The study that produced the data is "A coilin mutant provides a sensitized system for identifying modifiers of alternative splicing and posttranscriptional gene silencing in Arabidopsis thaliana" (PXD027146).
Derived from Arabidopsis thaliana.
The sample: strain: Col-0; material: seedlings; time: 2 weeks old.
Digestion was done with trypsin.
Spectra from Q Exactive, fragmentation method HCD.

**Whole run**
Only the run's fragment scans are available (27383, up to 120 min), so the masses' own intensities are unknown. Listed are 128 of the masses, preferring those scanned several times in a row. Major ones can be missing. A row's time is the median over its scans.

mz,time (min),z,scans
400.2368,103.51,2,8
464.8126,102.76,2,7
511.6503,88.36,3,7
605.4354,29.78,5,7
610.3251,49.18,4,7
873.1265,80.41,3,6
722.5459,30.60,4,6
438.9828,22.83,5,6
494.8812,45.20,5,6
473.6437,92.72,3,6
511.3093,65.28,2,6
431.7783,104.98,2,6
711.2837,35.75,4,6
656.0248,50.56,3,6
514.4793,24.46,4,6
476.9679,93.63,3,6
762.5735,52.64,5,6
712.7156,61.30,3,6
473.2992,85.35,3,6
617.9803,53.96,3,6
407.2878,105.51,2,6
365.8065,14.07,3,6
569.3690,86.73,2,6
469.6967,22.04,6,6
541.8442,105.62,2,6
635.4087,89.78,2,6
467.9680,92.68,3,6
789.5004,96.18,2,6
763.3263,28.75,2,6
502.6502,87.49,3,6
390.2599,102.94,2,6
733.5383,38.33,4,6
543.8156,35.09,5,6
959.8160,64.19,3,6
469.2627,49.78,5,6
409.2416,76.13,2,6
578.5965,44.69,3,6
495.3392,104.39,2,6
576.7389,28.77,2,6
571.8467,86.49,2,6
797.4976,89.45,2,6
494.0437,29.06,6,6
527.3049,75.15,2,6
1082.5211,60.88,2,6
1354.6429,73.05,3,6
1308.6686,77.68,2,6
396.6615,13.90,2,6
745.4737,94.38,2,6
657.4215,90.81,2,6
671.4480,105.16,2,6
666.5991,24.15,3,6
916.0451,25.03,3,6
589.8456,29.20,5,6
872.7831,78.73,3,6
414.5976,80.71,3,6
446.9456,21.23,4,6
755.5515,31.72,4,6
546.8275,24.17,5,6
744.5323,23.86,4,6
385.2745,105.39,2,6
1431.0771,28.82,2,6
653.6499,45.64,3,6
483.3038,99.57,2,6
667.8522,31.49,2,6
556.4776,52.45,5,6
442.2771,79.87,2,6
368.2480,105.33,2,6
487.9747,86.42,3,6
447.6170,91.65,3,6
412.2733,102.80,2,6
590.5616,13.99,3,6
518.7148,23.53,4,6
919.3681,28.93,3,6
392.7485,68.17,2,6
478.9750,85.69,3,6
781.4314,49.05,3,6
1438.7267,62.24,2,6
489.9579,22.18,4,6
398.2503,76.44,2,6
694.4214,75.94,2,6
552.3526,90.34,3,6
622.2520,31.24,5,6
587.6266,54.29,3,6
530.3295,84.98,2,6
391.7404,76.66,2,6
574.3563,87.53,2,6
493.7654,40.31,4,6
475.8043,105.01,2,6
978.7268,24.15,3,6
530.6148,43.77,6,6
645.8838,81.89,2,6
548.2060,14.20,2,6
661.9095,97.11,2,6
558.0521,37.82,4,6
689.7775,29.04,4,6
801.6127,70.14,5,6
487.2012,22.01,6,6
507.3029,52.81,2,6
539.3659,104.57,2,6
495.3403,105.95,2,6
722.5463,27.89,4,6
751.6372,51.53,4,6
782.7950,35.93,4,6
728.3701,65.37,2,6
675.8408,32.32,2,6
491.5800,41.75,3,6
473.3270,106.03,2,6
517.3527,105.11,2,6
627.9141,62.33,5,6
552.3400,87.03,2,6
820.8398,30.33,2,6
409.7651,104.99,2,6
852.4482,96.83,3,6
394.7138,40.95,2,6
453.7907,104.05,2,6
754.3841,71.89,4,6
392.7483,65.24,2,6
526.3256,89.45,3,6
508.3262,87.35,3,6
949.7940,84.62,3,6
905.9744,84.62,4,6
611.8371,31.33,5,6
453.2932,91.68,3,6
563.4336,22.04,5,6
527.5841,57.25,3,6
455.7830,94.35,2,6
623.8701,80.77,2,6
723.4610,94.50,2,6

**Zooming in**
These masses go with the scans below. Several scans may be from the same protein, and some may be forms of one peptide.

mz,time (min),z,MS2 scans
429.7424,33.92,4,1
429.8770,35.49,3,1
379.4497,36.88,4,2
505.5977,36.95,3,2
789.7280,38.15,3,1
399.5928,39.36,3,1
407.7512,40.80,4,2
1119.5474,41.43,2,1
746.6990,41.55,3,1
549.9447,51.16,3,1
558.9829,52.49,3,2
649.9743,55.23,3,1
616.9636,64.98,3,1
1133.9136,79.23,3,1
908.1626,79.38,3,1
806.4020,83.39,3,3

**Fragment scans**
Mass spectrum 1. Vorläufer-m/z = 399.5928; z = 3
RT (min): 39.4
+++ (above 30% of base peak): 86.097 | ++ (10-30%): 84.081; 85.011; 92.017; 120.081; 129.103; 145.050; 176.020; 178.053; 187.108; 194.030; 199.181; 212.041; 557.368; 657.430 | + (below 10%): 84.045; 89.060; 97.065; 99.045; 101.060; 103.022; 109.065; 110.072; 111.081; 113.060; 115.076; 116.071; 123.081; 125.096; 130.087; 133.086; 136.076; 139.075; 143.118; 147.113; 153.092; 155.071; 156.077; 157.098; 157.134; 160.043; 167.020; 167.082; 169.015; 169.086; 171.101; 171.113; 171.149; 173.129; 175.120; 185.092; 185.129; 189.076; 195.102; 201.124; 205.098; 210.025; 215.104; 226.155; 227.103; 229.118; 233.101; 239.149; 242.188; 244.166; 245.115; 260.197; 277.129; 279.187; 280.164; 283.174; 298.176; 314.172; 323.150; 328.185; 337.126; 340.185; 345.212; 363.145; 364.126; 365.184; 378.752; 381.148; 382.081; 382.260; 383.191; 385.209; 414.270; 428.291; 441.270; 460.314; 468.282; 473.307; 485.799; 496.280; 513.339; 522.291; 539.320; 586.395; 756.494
Peptide: ILDVVALKTPK, 50% or LLDVVALKTPK, 50%
Mass alone cannot separate the I and L versions.
Source protein: U2 small nuclear ribonucleoprotein B'' (U2B'', O22922) (or a close relative)
Explained peaks (top candidate): Imm-K-NH3 (84.081), Imm-L/I (86.097), y1-H2O (129.103), y1-NH3 (130.087), y1 (147.113), a2 (199.181), y2-H2O (226.155), y2 (244.166), int DVV (314.172), y3-NH3 (328.185), y3 (345.212), y7 2+ (378.752), int DVVA (385.209), int ALKT (414.270), y8 2+ (428.291), b4 (441.270), y4 (473.307), y9 2+ (485.799), y5 (586.395), y6 (657.430), y7 (756.494)

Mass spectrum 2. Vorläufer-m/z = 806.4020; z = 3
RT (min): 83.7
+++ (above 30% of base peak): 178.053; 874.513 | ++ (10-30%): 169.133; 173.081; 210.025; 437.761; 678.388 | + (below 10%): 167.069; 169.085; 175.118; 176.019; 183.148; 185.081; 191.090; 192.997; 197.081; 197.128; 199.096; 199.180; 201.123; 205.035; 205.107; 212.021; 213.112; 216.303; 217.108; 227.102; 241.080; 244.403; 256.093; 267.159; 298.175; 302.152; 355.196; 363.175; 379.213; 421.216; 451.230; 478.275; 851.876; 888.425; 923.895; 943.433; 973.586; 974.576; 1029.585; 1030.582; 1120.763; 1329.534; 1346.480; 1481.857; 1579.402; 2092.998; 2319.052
Peptide: LGMMSFFEEDGTVVPVTVVGFR, 90%
Source protein: Large ribosomal subunit protein uL3c (RPL3A, Q9SKX4)
Explained peaks: y1 (175.118), int PVT (298.175), b3 (302.152), y3 (379.213), y8 2+ (437.761), y4 (478.275), y6 (678.388), y8 (874.513), y9 (973.586)

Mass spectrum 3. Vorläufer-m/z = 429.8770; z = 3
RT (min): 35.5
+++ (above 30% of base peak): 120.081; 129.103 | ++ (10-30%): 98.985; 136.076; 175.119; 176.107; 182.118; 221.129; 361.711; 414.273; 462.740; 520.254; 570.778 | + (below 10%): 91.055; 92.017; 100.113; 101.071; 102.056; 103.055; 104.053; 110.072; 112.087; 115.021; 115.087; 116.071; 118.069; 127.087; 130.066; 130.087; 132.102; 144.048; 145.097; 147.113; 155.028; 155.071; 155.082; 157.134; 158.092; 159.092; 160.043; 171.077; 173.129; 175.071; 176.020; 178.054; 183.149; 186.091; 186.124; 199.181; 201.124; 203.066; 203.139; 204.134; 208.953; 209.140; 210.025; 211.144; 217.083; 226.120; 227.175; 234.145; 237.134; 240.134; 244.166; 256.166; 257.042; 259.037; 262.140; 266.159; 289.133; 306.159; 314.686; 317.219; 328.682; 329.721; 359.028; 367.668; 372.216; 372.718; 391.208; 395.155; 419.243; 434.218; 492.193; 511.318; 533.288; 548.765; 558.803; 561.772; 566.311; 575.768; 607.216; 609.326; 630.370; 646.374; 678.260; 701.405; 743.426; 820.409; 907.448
Peptide: FTDSDRFIMR, 99%
Source protein: Small ribosomal subunit protein eS28x (RPS28C, P34789)
Explained peaks: Imm-M (104.053), Imm-R-NH3 (112.087), Imm-F (120.081), y1-NH3 (158.092), y1 (175.119), a2 (221.129), y2-NH3 (289.133), y2 (306.159), y5 2+ (361.711), y3 (419.243), y7 2+ (462.740), y8 2+ (520.254), y9-H2O 2+ (561.772), y4 (566.311), y9 2+ (570.778), y6-NH3 (820.409), y7-NH3 (907.448)

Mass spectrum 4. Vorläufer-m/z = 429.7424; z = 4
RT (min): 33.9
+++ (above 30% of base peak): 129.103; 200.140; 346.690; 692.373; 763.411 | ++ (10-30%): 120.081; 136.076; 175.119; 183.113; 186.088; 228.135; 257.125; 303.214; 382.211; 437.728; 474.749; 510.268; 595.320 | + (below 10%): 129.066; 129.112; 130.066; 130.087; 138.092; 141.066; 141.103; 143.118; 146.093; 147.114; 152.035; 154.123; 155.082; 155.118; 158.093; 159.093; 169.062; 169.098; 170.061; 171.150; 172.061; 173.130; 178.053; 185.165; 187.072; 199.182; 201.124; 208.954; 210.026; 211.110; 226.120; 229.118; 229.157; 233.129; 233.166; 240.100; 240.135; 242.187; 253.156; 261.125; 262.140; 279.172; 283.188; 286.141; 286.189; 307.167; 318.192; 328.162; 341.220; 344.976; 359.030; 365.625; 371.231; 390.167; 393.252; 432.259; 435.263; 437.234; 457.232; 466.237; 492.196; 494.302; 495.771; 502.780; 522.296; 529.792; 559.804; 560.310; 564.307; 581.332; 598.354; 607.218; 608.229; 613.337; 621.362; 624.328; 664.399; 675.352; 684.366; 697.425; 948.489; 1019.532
Peptide: NLIKEVAGQAPYEKR, 99%
Source protein: Large ribosomal subunit protein eL36x (RPL36C, Q9LZ57) (or a close relative)
Explained peaks: int AG (129.066), Imm-R (129.112), Imm-Y (136.076), int AP-CO (141.103), y1-NH3 (158.093), int AP (169.098), y1 (175.119), int GQ (186.088), a2 (200.140), int EV-CO (201.124), b2-NH3 (211.110), b2 (228.135), int EV (229.118), int PY-CO (233.129), int IK (242.187), int AGQ (257.125), int PY (261.125), y2-NH3 (286.189), y2 (303.214), int AGQA (328.162), b3 (341.220), y5 2+ (346.690), int IKE (371.231), y6 2+ (382.211), int PYE (390.167), y3 (432.259), y7-H2O 2+ (437.234), y7-NH3 2+ (437.728), y8-NH3 2+ (466.237), y8 2+ (474.749), y9 2+ (510.268), y10 2+ (559.804), y10 2+ iso1 (560.310), b5-NH3 (581.332), y4 (595.320), b5 (598.354), y11 2+ (624.328), y5-NH3 (675.352), y5 (692.373), b6 (697.425), y6 (763.411), y8 (948.489), y9 (1019.532)

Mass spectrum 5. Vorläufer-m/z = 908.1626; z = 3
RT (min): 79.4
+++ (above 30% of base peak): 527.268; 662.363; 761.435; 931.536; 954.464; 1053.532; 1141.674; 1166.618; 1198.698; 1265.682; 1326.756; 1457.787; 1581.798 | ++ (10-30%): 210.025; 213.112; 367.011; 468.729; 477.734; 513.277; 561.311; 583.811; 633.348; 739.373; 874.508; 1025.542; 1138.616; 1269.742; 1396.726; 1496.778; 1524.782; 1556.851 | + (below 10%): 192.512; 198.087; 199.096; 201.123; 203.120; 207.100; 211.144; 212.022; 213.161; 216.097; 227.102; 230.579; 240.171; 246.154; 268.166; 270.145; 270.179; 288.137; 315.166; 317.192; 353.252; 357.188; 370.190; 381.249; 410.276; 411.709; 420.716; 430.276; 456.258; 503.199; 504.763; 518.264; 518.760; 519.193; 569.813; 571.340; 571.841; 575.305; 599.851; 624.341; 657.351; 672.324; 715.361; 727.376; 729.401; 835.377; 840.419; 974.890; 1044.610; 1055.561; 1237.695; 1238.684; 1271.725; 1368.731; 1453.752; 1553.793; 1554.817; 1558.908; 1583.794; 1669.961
Peptide: RAEVGPETNVLVMGAGPIGLVTMLAAR, 99%
Source protein: Sorbitol dehydrogenase (SDH, Q9FJ95)
Explained peaks: int TN-H2O (198.087), int VT (201.123), int PI (211.144), int VL (213.161), int TN (216.097), int PE (227.102), y2 (246.154), int GPI (268.166), int GLV (270.179), int VMG (288.137), int TNV (315.166), y3 (317.192), b3 (357.188), b7 2+ (370.190), int PIGL (381.249), b8-H2O 2+ (411.709), b8 2+ (420.716), y4 (430.276), b4 (456.258), b9-H2O 2+ (468.729), b9 2+ (477.734), b5 (513.277), b10-H2O 2+ (518.264), b10-NH3 2+ (518.760), b10 2+ (527.268), y5 (561.311), y11 2+ (571.340), y11 2+ iso1 (571.841), b11-NH3 2+ (575.305), b11 2+ (583.811), y12 2+ (599.851), b12-H2O 2+ (624.341), b12 2+ (633.348), y6 (662.363), b14 2+ (727.376), y15 2+ (729.401), b7 (739.373), y7 (761.435), b8 (840.419), y8 (874.508), y9 (931.536), b9 (954.464), a10 (1025.542), y10 (1044.610), b10 (1053.532), a11 (1138.616), y11 (1141.674), b11 (1166.618), y12 (1198.698), a12 (1237.695), b12 (1265.682), y13 (1269.742), y14 (1326.756), a13 (1368.731), b13 (1396.726), b14 (1453.752), y15 (1457.787), a15 (1496.778), b15 (1524.782), y16 (1556.851), b16 (1581.798), y17 (1669.961)

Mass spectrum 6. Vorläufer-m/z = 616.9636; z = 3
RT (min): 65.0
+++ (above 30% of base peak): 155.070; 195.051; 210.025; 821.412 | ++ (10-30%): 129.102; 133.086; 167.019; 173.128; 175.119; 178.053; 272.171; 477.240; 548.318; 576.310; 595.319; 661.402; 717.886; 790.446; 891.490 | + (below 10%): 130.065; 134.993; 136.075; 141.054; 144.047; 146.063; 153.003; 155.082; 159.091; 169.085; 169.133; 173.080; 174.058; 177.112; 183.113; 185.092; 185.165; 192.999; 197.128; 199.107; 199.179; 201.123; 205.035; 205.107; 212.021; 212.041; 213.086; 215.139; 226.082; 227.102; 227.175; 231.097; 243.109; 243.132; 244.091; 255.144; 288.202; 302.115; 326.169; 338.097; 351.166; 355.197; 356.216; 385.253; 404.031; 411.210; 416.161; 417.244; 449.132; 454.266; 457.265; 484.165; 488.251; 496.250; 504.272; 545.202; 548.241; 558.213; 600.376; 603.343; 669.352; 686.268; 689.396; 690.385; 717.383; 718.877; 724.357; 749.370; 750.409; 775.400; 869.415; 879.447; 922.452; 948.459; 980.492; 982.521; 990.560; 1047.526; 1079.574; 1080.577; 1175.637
Peptide: (ac)-MQNEEGQVTELYIPR, 99%
Source protein: Small ribosomal subunit protein eS21y (RPS21C, Q3E902)
Explained peaks: Imm-Y (136.075), a1 (146.063), b1 (174.058), y1 (175.119), y2-NH3 (255.144), y2 (272.171), b2 (302.115), y3 (385.253), b3 (416.161), b4 (545.202), y4 (548.318), y5 (661.402), y6 (790.446), y7 (891.490), y8 (990.560), y10 (1175.637)

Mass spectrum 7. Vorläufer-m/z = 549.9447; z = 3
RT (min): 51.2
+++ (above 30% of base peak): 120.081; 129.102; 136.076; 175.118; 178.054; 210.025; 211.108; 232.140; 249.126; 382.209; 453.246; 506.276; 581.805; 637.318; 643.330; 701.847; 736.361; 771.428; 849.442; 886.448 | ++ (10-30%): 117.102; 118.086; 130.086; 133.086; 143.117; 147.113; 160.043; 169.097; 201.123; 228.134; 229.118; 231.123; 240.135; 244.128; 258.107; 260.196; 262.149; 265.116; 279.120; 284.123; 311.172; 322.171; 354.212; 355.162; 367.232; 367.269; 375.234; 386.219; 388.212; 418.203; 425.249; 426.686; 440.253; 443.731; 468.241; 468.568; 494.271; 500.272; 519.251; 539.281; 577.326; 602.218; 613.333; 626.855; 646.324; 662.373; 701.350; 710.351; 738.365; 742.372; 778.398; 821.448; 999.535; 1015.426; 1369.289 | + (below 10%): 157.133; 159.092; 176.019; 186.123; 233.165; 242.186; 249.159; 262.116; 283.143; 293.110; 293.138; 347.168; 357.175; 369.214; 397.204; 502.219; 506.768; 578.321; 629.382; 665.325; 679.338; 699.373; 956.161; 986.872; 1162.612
Peptide: (ac)-SVQEYLDKHMLSR, 99%
Source protein: Cytosolic enolase 3 (ENO3, Q9ZW34)
Explained peaks: Imm-Y (136.076), y1 (175.118), a2 (201.123), b2-H2O (211.108), b2 (229.118), y2 (262.149), y5 2+ (322.171), b3 (357.175), y3 (375.234), y6 2+ (386.219), y7 2+ (443.731), int LDKH (494.271), y8 2+ (500.272), y4 (506.276), y9 2+ (581.805), y10-H2O 2+ (637.318), y5 (643.330), y10 2+ (646.324), y11-H2O 2+ (701.350), y11-NH3 2+ (701.847), y11 2+ (710.351), y6 (771.428), y7 (886.448), y8 (999.535), y9 (1162.612)
Another precursor seems to contribute: APAAAAPEGLMV, 2+, precursor 549.29. Ions: y1 (118.086), b2 (169.097), b3 (240.135), y2 (249.126), b4 (311.172), b5 (382.209), b6 (453.246), b8 (679.338), b9 (736.361), b10 (849.442)

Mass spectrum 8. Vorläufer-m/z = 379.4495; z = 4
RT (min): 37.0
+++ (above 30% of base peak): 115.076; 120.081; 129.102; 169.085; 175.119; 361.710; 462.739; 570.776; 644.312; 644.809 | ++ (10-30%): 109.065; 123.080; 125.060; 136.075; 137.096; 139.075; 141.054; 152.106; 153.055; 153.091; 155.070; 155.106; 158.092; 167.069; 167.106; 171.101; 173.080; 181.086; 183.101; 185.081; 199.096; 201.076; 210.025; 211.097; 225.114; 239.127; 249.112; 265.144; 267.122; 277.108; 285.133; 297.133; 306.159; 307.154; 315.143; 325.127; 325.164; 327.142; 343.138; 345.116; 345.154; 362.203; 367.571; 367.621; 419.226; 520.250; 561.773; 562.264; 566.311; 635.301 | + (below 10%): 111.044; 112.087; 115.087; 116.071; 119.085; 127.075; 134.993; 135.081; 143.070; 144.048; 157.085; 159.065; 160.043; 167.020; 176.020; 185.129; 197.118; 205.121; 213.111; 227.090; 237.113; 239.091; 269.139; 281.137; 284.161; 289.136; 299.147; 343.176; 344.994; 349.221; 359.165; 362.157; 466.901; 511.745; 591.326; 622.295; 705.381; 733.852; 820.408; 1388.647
Compared with scan 3, the neutral mass is about 227.16 Da heavier. Recurring here: that scan's y1, y2, y4, y5 2+, y7 2+, y8 2+ and y9 2+.
Peptide: VKFTDSDRFIMR, 99%
Source protein: Small ribosomal subunit protein eS28x (RPS28C, P34789)
Explained peaks: Imm-R-NH3 (112.087), Imm-F (120.081), y1-NH3 (158.092), y1 (175.119), y2-NH3 (289.136), y2 (306.159), int SDR (359.165), y5 2+ (361.710), y6 2+ (419.226), y7 2+ (462.739), y8-NH3 2+ (511.745), y8 2+ (520.250), y9-H2O 2+ (561.773), y9-NH3 2+ (562.264), y4 (566.311), y9 2+ (570.776), y10-H2O 2+ (635.301), y10 2+ (644.312), y10 2+ iso1 (644.809), y5-NH3 (705.381), y6-NH3 (820.408)

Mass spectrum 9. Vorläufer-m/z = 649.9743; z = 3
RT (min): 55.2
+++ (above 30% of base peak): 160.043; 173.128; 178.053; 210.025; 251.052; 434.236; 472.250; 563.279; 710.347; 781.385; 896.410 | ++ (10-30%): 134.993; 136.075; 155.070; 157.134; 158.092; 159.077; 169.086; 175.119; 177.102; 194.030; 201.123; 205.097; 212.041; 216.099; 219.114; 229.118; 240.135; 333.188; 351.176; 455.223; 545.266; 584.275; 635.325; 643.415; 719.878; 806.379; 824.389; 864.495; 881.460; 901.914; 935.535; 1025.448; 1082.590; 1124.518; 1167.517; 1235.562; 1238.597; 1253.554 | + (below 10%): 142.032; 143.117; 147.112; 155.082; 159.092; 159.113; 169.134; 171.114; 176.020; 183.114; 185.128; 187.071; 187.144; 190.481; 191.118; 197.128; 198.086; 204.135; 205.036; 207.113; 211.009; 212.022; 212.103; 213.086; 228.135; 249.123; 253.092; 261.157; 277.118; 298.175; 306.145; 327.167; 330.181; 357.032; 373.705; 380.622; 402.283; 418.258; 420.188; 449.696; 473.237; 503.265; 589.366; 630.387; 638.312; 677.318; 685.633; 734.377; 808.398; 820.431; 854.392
Peptide: FGFSQKEVEDAFETSAR, 99%
Source protein: Sorbitol dehydrogenase (SDH, Q9FJ95)
Explained peaks: y1-NH3 (158.092), y1 (175.119), a2 (177.102), b2 (205.097), y3 (333.188), int GFSQ (420.188), y4 (434.236), int SQKE (473.237), y5-H2O (545.266), y5 (563.279), b10 2+ (584.275), y6 (710.347), y7 (781.385), b7-H2O (806.379), b7 (824.389), y8 (896.410), y9 (1025.448), y10 (1124.518), b10 (1167.517), y11-H2O (1235.562), y11 (1253.554)

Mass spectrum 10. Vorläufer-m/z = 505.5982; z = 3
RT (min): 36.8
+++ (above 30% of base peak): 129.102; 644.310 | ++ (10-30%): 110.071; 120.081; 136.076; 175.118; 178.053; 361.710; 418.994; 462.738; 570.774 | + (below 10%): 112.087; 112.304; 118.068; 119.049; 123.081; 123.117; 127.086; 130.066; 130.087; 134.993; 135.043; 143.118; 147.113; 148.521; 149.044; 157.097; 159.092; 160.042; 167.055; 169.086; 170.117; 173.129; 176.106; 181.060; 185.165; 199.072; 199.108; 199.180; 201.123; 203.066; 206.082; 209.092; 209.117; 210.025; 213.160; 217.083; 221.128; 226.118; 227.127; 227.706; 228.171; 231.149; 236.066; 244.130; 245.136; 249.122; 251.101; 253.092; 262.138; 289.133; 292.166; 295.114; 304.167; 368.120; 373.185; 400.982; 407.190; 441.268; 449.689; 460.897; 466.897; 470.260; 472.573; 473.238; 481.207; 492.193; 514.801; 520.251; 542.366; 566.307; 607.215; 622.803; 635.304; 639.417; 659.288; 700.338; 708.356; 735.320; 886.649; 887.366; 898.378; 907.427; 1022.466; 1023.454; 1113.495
The same neutral mass as scan 8, at another charge and at about the same time. The peaks in common include scan 8's y1, y4, y5 2+, y7 2+, y8 2+, y9 2+ and y10 2+.
Peptide: VKFTDSDRFIMR, 99%
Source protein: Small ribosomal subunit protein eS28x (RPS28C, P34789)
Explained peaks: Imm-R-NH3 (112.087), Imm-F (120.081), y1 (175.118), b2 (228.171), y2-NH3 (289.133), y5 2+ (361.710), y7 2+ (462.738), y11 3+ (472.573), y8 2+ (520.251), y4 (566.307), y9 2+ (570.774), y10-H2O 2+ (635.304), y10 2+ (644.310), y11 2+ (708.356), y8-NH3 (1022.466)

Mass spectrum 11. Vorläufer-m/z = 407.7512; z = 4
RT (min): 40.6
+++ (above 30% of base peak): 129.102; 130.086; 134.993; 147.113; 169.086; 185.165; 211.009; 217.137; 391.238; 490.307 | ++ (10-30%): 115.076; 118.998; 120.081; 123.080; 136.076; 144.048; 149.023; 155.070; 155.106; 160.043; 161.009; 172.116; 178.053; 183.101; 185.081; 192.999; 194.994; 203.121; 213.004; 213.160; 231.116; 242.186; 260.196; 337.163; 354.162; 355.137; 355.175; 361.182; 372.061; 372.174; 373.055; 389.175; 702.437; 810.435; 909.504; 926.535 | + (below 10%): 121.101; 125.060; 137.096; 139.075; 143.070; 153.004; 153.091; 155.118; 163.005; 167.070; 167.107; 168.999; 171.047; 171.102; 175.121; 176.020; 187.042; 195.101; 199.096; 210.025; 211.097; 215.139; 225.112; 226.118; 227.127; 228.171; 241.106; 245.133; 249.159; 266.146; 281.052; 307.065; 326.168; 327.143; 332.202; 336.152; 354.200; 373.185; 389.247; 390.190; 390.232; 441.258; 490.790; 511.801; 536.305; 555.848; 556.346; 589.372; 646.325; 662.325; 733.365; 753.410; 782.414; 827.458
Peptide: IVKVDKELNVVMIK, 90%
Source protein: Large ribosomal subunit protein uL3c (RPL3A, Q9SKX4)
Explained peaks: y1-H2O (129.102), y1-NH3 (130.086), y1 (147.113), a2 (185.165), b2 (213.160), y2-H2O (242.186), y2 (260.196), y3 (391.238), y4 (490.307), b9-NH3 2+ (511.801), y5 (589.372)

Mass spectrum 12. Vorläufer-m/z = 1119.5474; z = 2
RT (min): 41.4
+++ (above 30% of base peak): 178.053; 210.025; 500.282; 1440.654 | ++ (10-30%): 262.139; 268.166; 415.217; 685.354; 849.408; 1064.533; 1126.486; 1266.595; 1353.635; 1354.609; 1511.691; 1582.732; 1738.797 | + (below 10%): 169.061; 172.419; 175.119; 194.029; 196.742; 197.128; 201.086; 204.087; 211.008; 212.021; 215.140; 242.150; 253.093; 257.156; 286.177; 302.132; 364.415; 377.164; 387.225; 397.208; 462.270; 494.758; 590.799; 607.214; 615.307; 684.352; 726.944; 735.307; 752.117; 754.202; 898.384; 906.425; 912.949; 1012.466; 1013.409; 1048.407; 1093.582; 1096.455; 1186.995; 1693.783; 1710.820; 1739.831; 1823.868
Peptide: ITAELQAASSSDSKSFDPVER, 99%
Source protein: Beta carbonic anhydrase 2, chloroplastic (BCA2, P42737)
Explained peaks: y1 (175.119), b2-H2O (197.128), int AE (201.086), b2 (215.140), int LQ (242.150), b3-H2O (268.166), b3 (286.177), int TAE (302.132), a4 (387.225), b4-H2O (397.208), b4 (415.217), y4 (500.282), y5 (615.307), y7 (849.408), y19 2+ (1012.466), y9 (1064.533), y11 (1266.595), y12 (1353.635), y13 (1440.654), y14 (1511.691), y15 (1582.732), y16-NH3 (1693.783), a17 (1710.820), b17 (1738.797), y17 (1823.868)

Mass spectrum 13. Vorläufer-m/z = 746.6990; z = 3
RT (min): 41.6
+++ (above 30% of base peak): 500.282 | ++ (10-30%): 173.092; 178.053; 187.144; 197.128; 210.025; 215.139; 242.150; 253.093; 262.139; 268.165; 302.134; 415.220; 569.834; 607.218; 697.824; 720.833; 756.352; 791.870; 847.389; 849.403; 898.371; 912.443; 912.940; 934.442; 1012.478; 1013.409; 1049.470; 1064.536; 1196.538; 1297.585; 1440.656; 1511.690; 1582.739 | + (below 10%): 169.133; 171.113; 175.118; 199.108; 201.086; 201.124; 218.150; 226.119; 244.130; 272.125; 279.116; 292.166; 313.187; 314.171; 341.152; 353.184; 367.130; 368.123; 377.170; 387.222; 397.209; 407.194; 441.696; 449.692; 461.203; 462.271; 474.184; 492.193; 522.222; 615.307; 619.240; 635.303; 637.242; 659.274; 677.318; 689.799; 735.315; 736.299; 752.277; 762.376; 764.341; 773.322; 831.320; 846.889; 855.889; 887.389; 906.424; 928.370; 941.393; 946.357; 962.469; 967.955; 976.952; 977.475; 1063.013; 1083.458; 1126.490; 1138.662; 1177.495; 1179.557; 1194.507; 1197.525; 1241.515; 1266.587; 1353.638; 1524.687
Same neutral mass as scan 12, at another charge and at about the same time. Shared peaks include that scan's y7, y9, y11, y12, y13, y14, y15 and y19 2+.
Peptide: ITAELQAASSSDSKSFDPVER, 99%
Source protein: Beta carbonic anhydrase 2, chloroplastic (BCA2, P42737)
Explained peaks: int TA (173.092), y1 (175.118), a2 (187.144), b2-H2O (197.128), int AE (201.086), b2 (215.139), int LQ (242.150), b3-H2O (268.165), int TAE (302.134), int LQA (313.187), int AEL (314.171), a4 (387.222), b4-H2O (397.209), b4 (415.220), y4 (500.282), y5 (615.307), y12 2+ (677.318), y13 2+ (720.833), y14 2+ (756.352), y6 (762.376), y15 2+ (791.870), y16-H2O 2+ (846.889), y16-NH3 2+ (847.389), y7 (849.403), y16 2+ (855.889), y17 2+ (912.443), y17 2+ iso1 (912.940), b19 2+ (967.955), y18 2+ (976.952), y19 2+ (1012.478), y20 2+ (1063.013), y9 (1064.536), y10 (1179.557), y11 (1266.587), y12 (1353.638), y13 (1440.656), y14 (1511.690), y15 (1582.739)

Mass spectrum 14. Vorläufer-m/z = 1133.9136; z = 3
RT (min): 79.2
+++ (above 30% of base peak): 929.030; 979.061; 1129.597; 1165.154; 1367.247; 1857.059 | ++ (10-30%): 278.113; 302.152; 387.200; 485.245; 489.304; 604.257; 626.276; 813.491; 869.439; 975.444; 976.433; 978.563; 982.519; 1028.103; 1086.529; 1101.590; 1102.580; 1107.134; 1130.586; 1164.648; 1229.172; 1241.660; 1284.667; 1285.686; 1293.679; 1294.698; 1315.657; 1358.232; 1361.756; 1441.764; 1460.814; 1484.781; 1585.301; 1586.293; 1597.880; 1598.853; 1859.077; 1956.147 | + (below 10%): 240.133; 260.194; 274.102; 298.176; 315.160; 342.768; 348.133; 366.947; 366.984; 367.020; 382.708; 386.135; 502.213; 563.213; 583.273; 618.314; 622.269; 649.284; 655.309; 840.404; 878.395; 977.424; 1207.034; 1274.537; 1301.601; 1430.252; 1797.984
Relative to scan 2, this peptide measures about 982.53 Da heavier. Recurring here: that scan's b3. Moved by the same mass, divided by the ion's charge: scan 2's y3 to 1361.756 (y12 here), y4 to 1460.814 (y13 here), y8 to 1857.059 (y17 here), y8 2+ to 929.030 (y17 2+ here), y9 to 1956.147 (y18 here).
Peptide: LGMMSFFEEDGTVVPVTVVGFREGNIVTQIK, 90%
Source protein: Large ribosomal subunit protein uL3c (RPL3A, Q9SKX4)
Explained peaks: y2 (260.194), int DGT (274.102), int PVT (298.176), b3 (302.152), y4 (489.304), b5-H2O (502.213), b6-H2O (649.284), y17 2+ (929.030), y18 2+ (978.563), y18 2+ iso1 (979.061), y19 2+ (1028.103), y21 2+ (1107.134), y22 2+ (1164.648), y22 2+ iso1 (1165.154), y23 2+ (1229.172), y24-H2O 2+ (1284.667), y24 2+ (1293.679), y25-H2O 2+ (1358.232), y12 (1361.756), y25 2+ (1367.247), y13 (1460.814), y17 (1857.059), y18 (1956.147)

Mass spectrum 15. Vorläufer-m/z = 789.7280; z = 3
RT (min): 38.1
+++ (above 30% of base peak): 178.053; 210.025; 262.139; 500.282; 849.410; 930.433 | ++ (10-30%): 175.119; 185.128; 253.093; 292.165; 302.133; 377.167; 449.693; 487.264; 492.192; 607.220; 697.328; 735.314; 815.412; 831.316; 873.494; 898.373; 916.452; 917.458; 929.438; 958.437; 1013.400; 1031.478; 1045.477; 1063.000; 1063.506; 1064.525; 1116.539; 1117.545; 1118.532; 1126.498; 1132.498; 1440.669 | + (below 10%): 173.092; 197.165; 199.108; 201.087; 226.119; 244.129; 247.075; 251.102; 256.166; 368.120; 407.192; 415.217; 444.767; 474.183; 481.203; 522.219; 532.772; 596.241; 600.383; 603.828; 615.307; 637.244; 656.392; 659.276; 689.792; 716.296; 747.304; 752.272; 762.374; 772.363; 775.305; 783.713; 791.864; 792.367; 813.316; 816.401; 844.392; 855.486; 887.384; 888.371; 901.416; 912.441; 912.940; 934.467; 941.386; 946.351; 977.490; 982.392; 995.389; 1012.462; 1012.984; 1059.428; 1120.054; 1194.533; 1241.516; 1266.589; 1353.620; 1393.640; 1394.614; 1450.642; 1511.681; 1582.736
Peptide: KITAELQAASSSDSKSFDPVER picked at isotope +1, 75% or KITAELQ(deam)AASSSDSKSFDPVER, 10%
Deamidation and a 13C precursor both add about 1 Da.
Source protein: Beta carbonic anhydrase 2, chloroplastic (BCA2, P42737)
Explained peaks (top candidate): y1 (175.119), int TAE (302.133), int ITAE (415.217), y4 (500.282), y9 2+ (532.772), y5 (615.307), b6 (656.392), y6 (762.374), precursor-NH3 3+ (783.713), y15 2+ (791.864), y15 2+ iso1 (792.367), y7 (849.410), b8 (855.486), y17 2+ (912.441), y17 2+ iso1 (912.940), y8 (977.490), y19 2+ (1012.462), y20 2+ (1063.000), y20 2+ iso1 (1063.506), y9 (1064.525), y11 (1266.589), y12 (1353.620), y13 (1440.669), y14 (1511.681), y15 (1582.736)

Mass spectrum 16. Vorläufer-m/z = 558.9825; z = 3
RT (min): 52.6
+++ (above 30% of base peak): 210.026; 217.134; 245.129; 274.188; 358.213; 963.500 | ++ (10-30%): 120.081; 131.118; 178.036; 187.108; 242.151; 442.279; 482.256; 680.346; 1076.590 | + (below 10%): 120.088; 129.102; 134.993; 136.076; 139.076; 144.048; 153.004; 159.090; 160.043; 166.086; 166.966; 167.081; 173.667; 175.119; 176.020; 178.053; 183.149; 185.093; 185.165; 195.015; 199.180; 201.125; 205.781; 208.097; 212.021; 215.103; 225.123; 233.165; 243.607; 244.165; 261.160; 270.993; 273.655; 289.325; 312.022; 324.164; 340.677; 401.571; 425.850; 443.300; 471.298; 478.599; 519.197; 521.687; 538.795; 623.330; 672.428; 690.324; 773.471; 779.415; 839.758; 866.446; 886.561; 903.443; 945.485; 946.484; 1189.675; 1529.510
Peptide: IQPFLLPSVGPHDVR, 99%
Source protein: Sorbitol dehydrogenase (SDH, Q9FJ95)
Explained peaks: Imm-F (120.081), y1 (175.119), b2-NH3 (225.123), b2 (242.151), y2 (274.188), y6 2+ (340.677), int PFL (358.213), int PFLL (471.298), y13 3+ (478.599), y9 2+ (482.256), y10 2+ (538.795), y5 (623.330), y6 (680.346), y7 (779.415), y8 (866.446), y9-H2O (945.485), y9-NH3 (946.484), y9 (963.500), y10 (1076.590), y11 (1189.675)

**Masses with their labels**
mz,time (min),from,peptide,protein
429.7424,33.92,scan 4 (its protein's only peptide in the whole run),NLIKEVAGQAPYEKR,RPL36C (or a close relative) (rests on one peptide)
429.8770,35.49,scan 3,FTDSDRFIMR,RPS28C
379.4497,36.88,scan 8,VKFTDSDRFIMR,RPS28C
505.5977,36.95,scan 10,VKFTDSDRFIMR,RPS28C
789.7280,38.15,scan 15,KITAELQAASSSDSKSFDPVER picked at isotope +1 (uncertain),BCA2
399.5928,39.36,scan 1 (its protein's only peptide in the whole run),ILDVVALKTPK (I or L uncertain),U2B'' (or a close relative) (rests on one peptide)
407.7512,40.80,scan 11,IVKVDKELNVVMIK,RPL3A
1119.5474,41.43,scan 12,ITAELQAASSSDSKSFDPVER,BCA2
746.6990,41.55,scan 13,ITAELQAASSSDSKSFDPVER,BCA2
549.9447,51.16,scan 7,(ac)-SVQEYLDKHMLSR,ENO3
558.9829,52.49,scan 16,IQPFLLPSVGPHDVR,SDH
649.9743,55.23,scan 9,FGFSQKEVEDAFETSAR,SDH
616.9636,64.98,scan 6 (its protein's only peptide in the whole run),(ac)-MQNEEGQVTELYIPR,RPS21C (rests on one peptide)
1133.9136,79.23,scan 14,LGMMSFFEEDGTVVPVTVVGFREGNIVTQIK,RPL3A
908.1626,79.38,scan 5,RAEVGPETNVLVMGAGPIGLVTMLAAR,SDH
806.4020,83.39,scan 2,LGMMSFFEEDGTVVPVTVVGFR,RPL3A

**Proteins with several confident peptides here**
- Scans 2, 11 and 14: 3 peptides of Large ribosomal subunit protein uL3c (RPL3A, Q9SKX4). These scans cover residues 63-93 and 232-245 of its 271 residues.
- Scans 3, 8 and 10: 2 peptides of Small ribosomal subunit protein eS28x (RPS28C, P34789). These scans cover residues 28-39 of its 64 residues.
- Scans 5, 9 and 16: 3 peptides of Sorbitol dehydrogenase (SDH, Q9FJ95). These scans cover residues 31-45, 176-202 and 337-353 of its 364 residues.
- Scans 12, 13 and 15: 2 peptides of Beta carbonic anhydrase 2, chloroplastic (BCA2, P42737). These scans cover residues 105-126 of its 331 residues.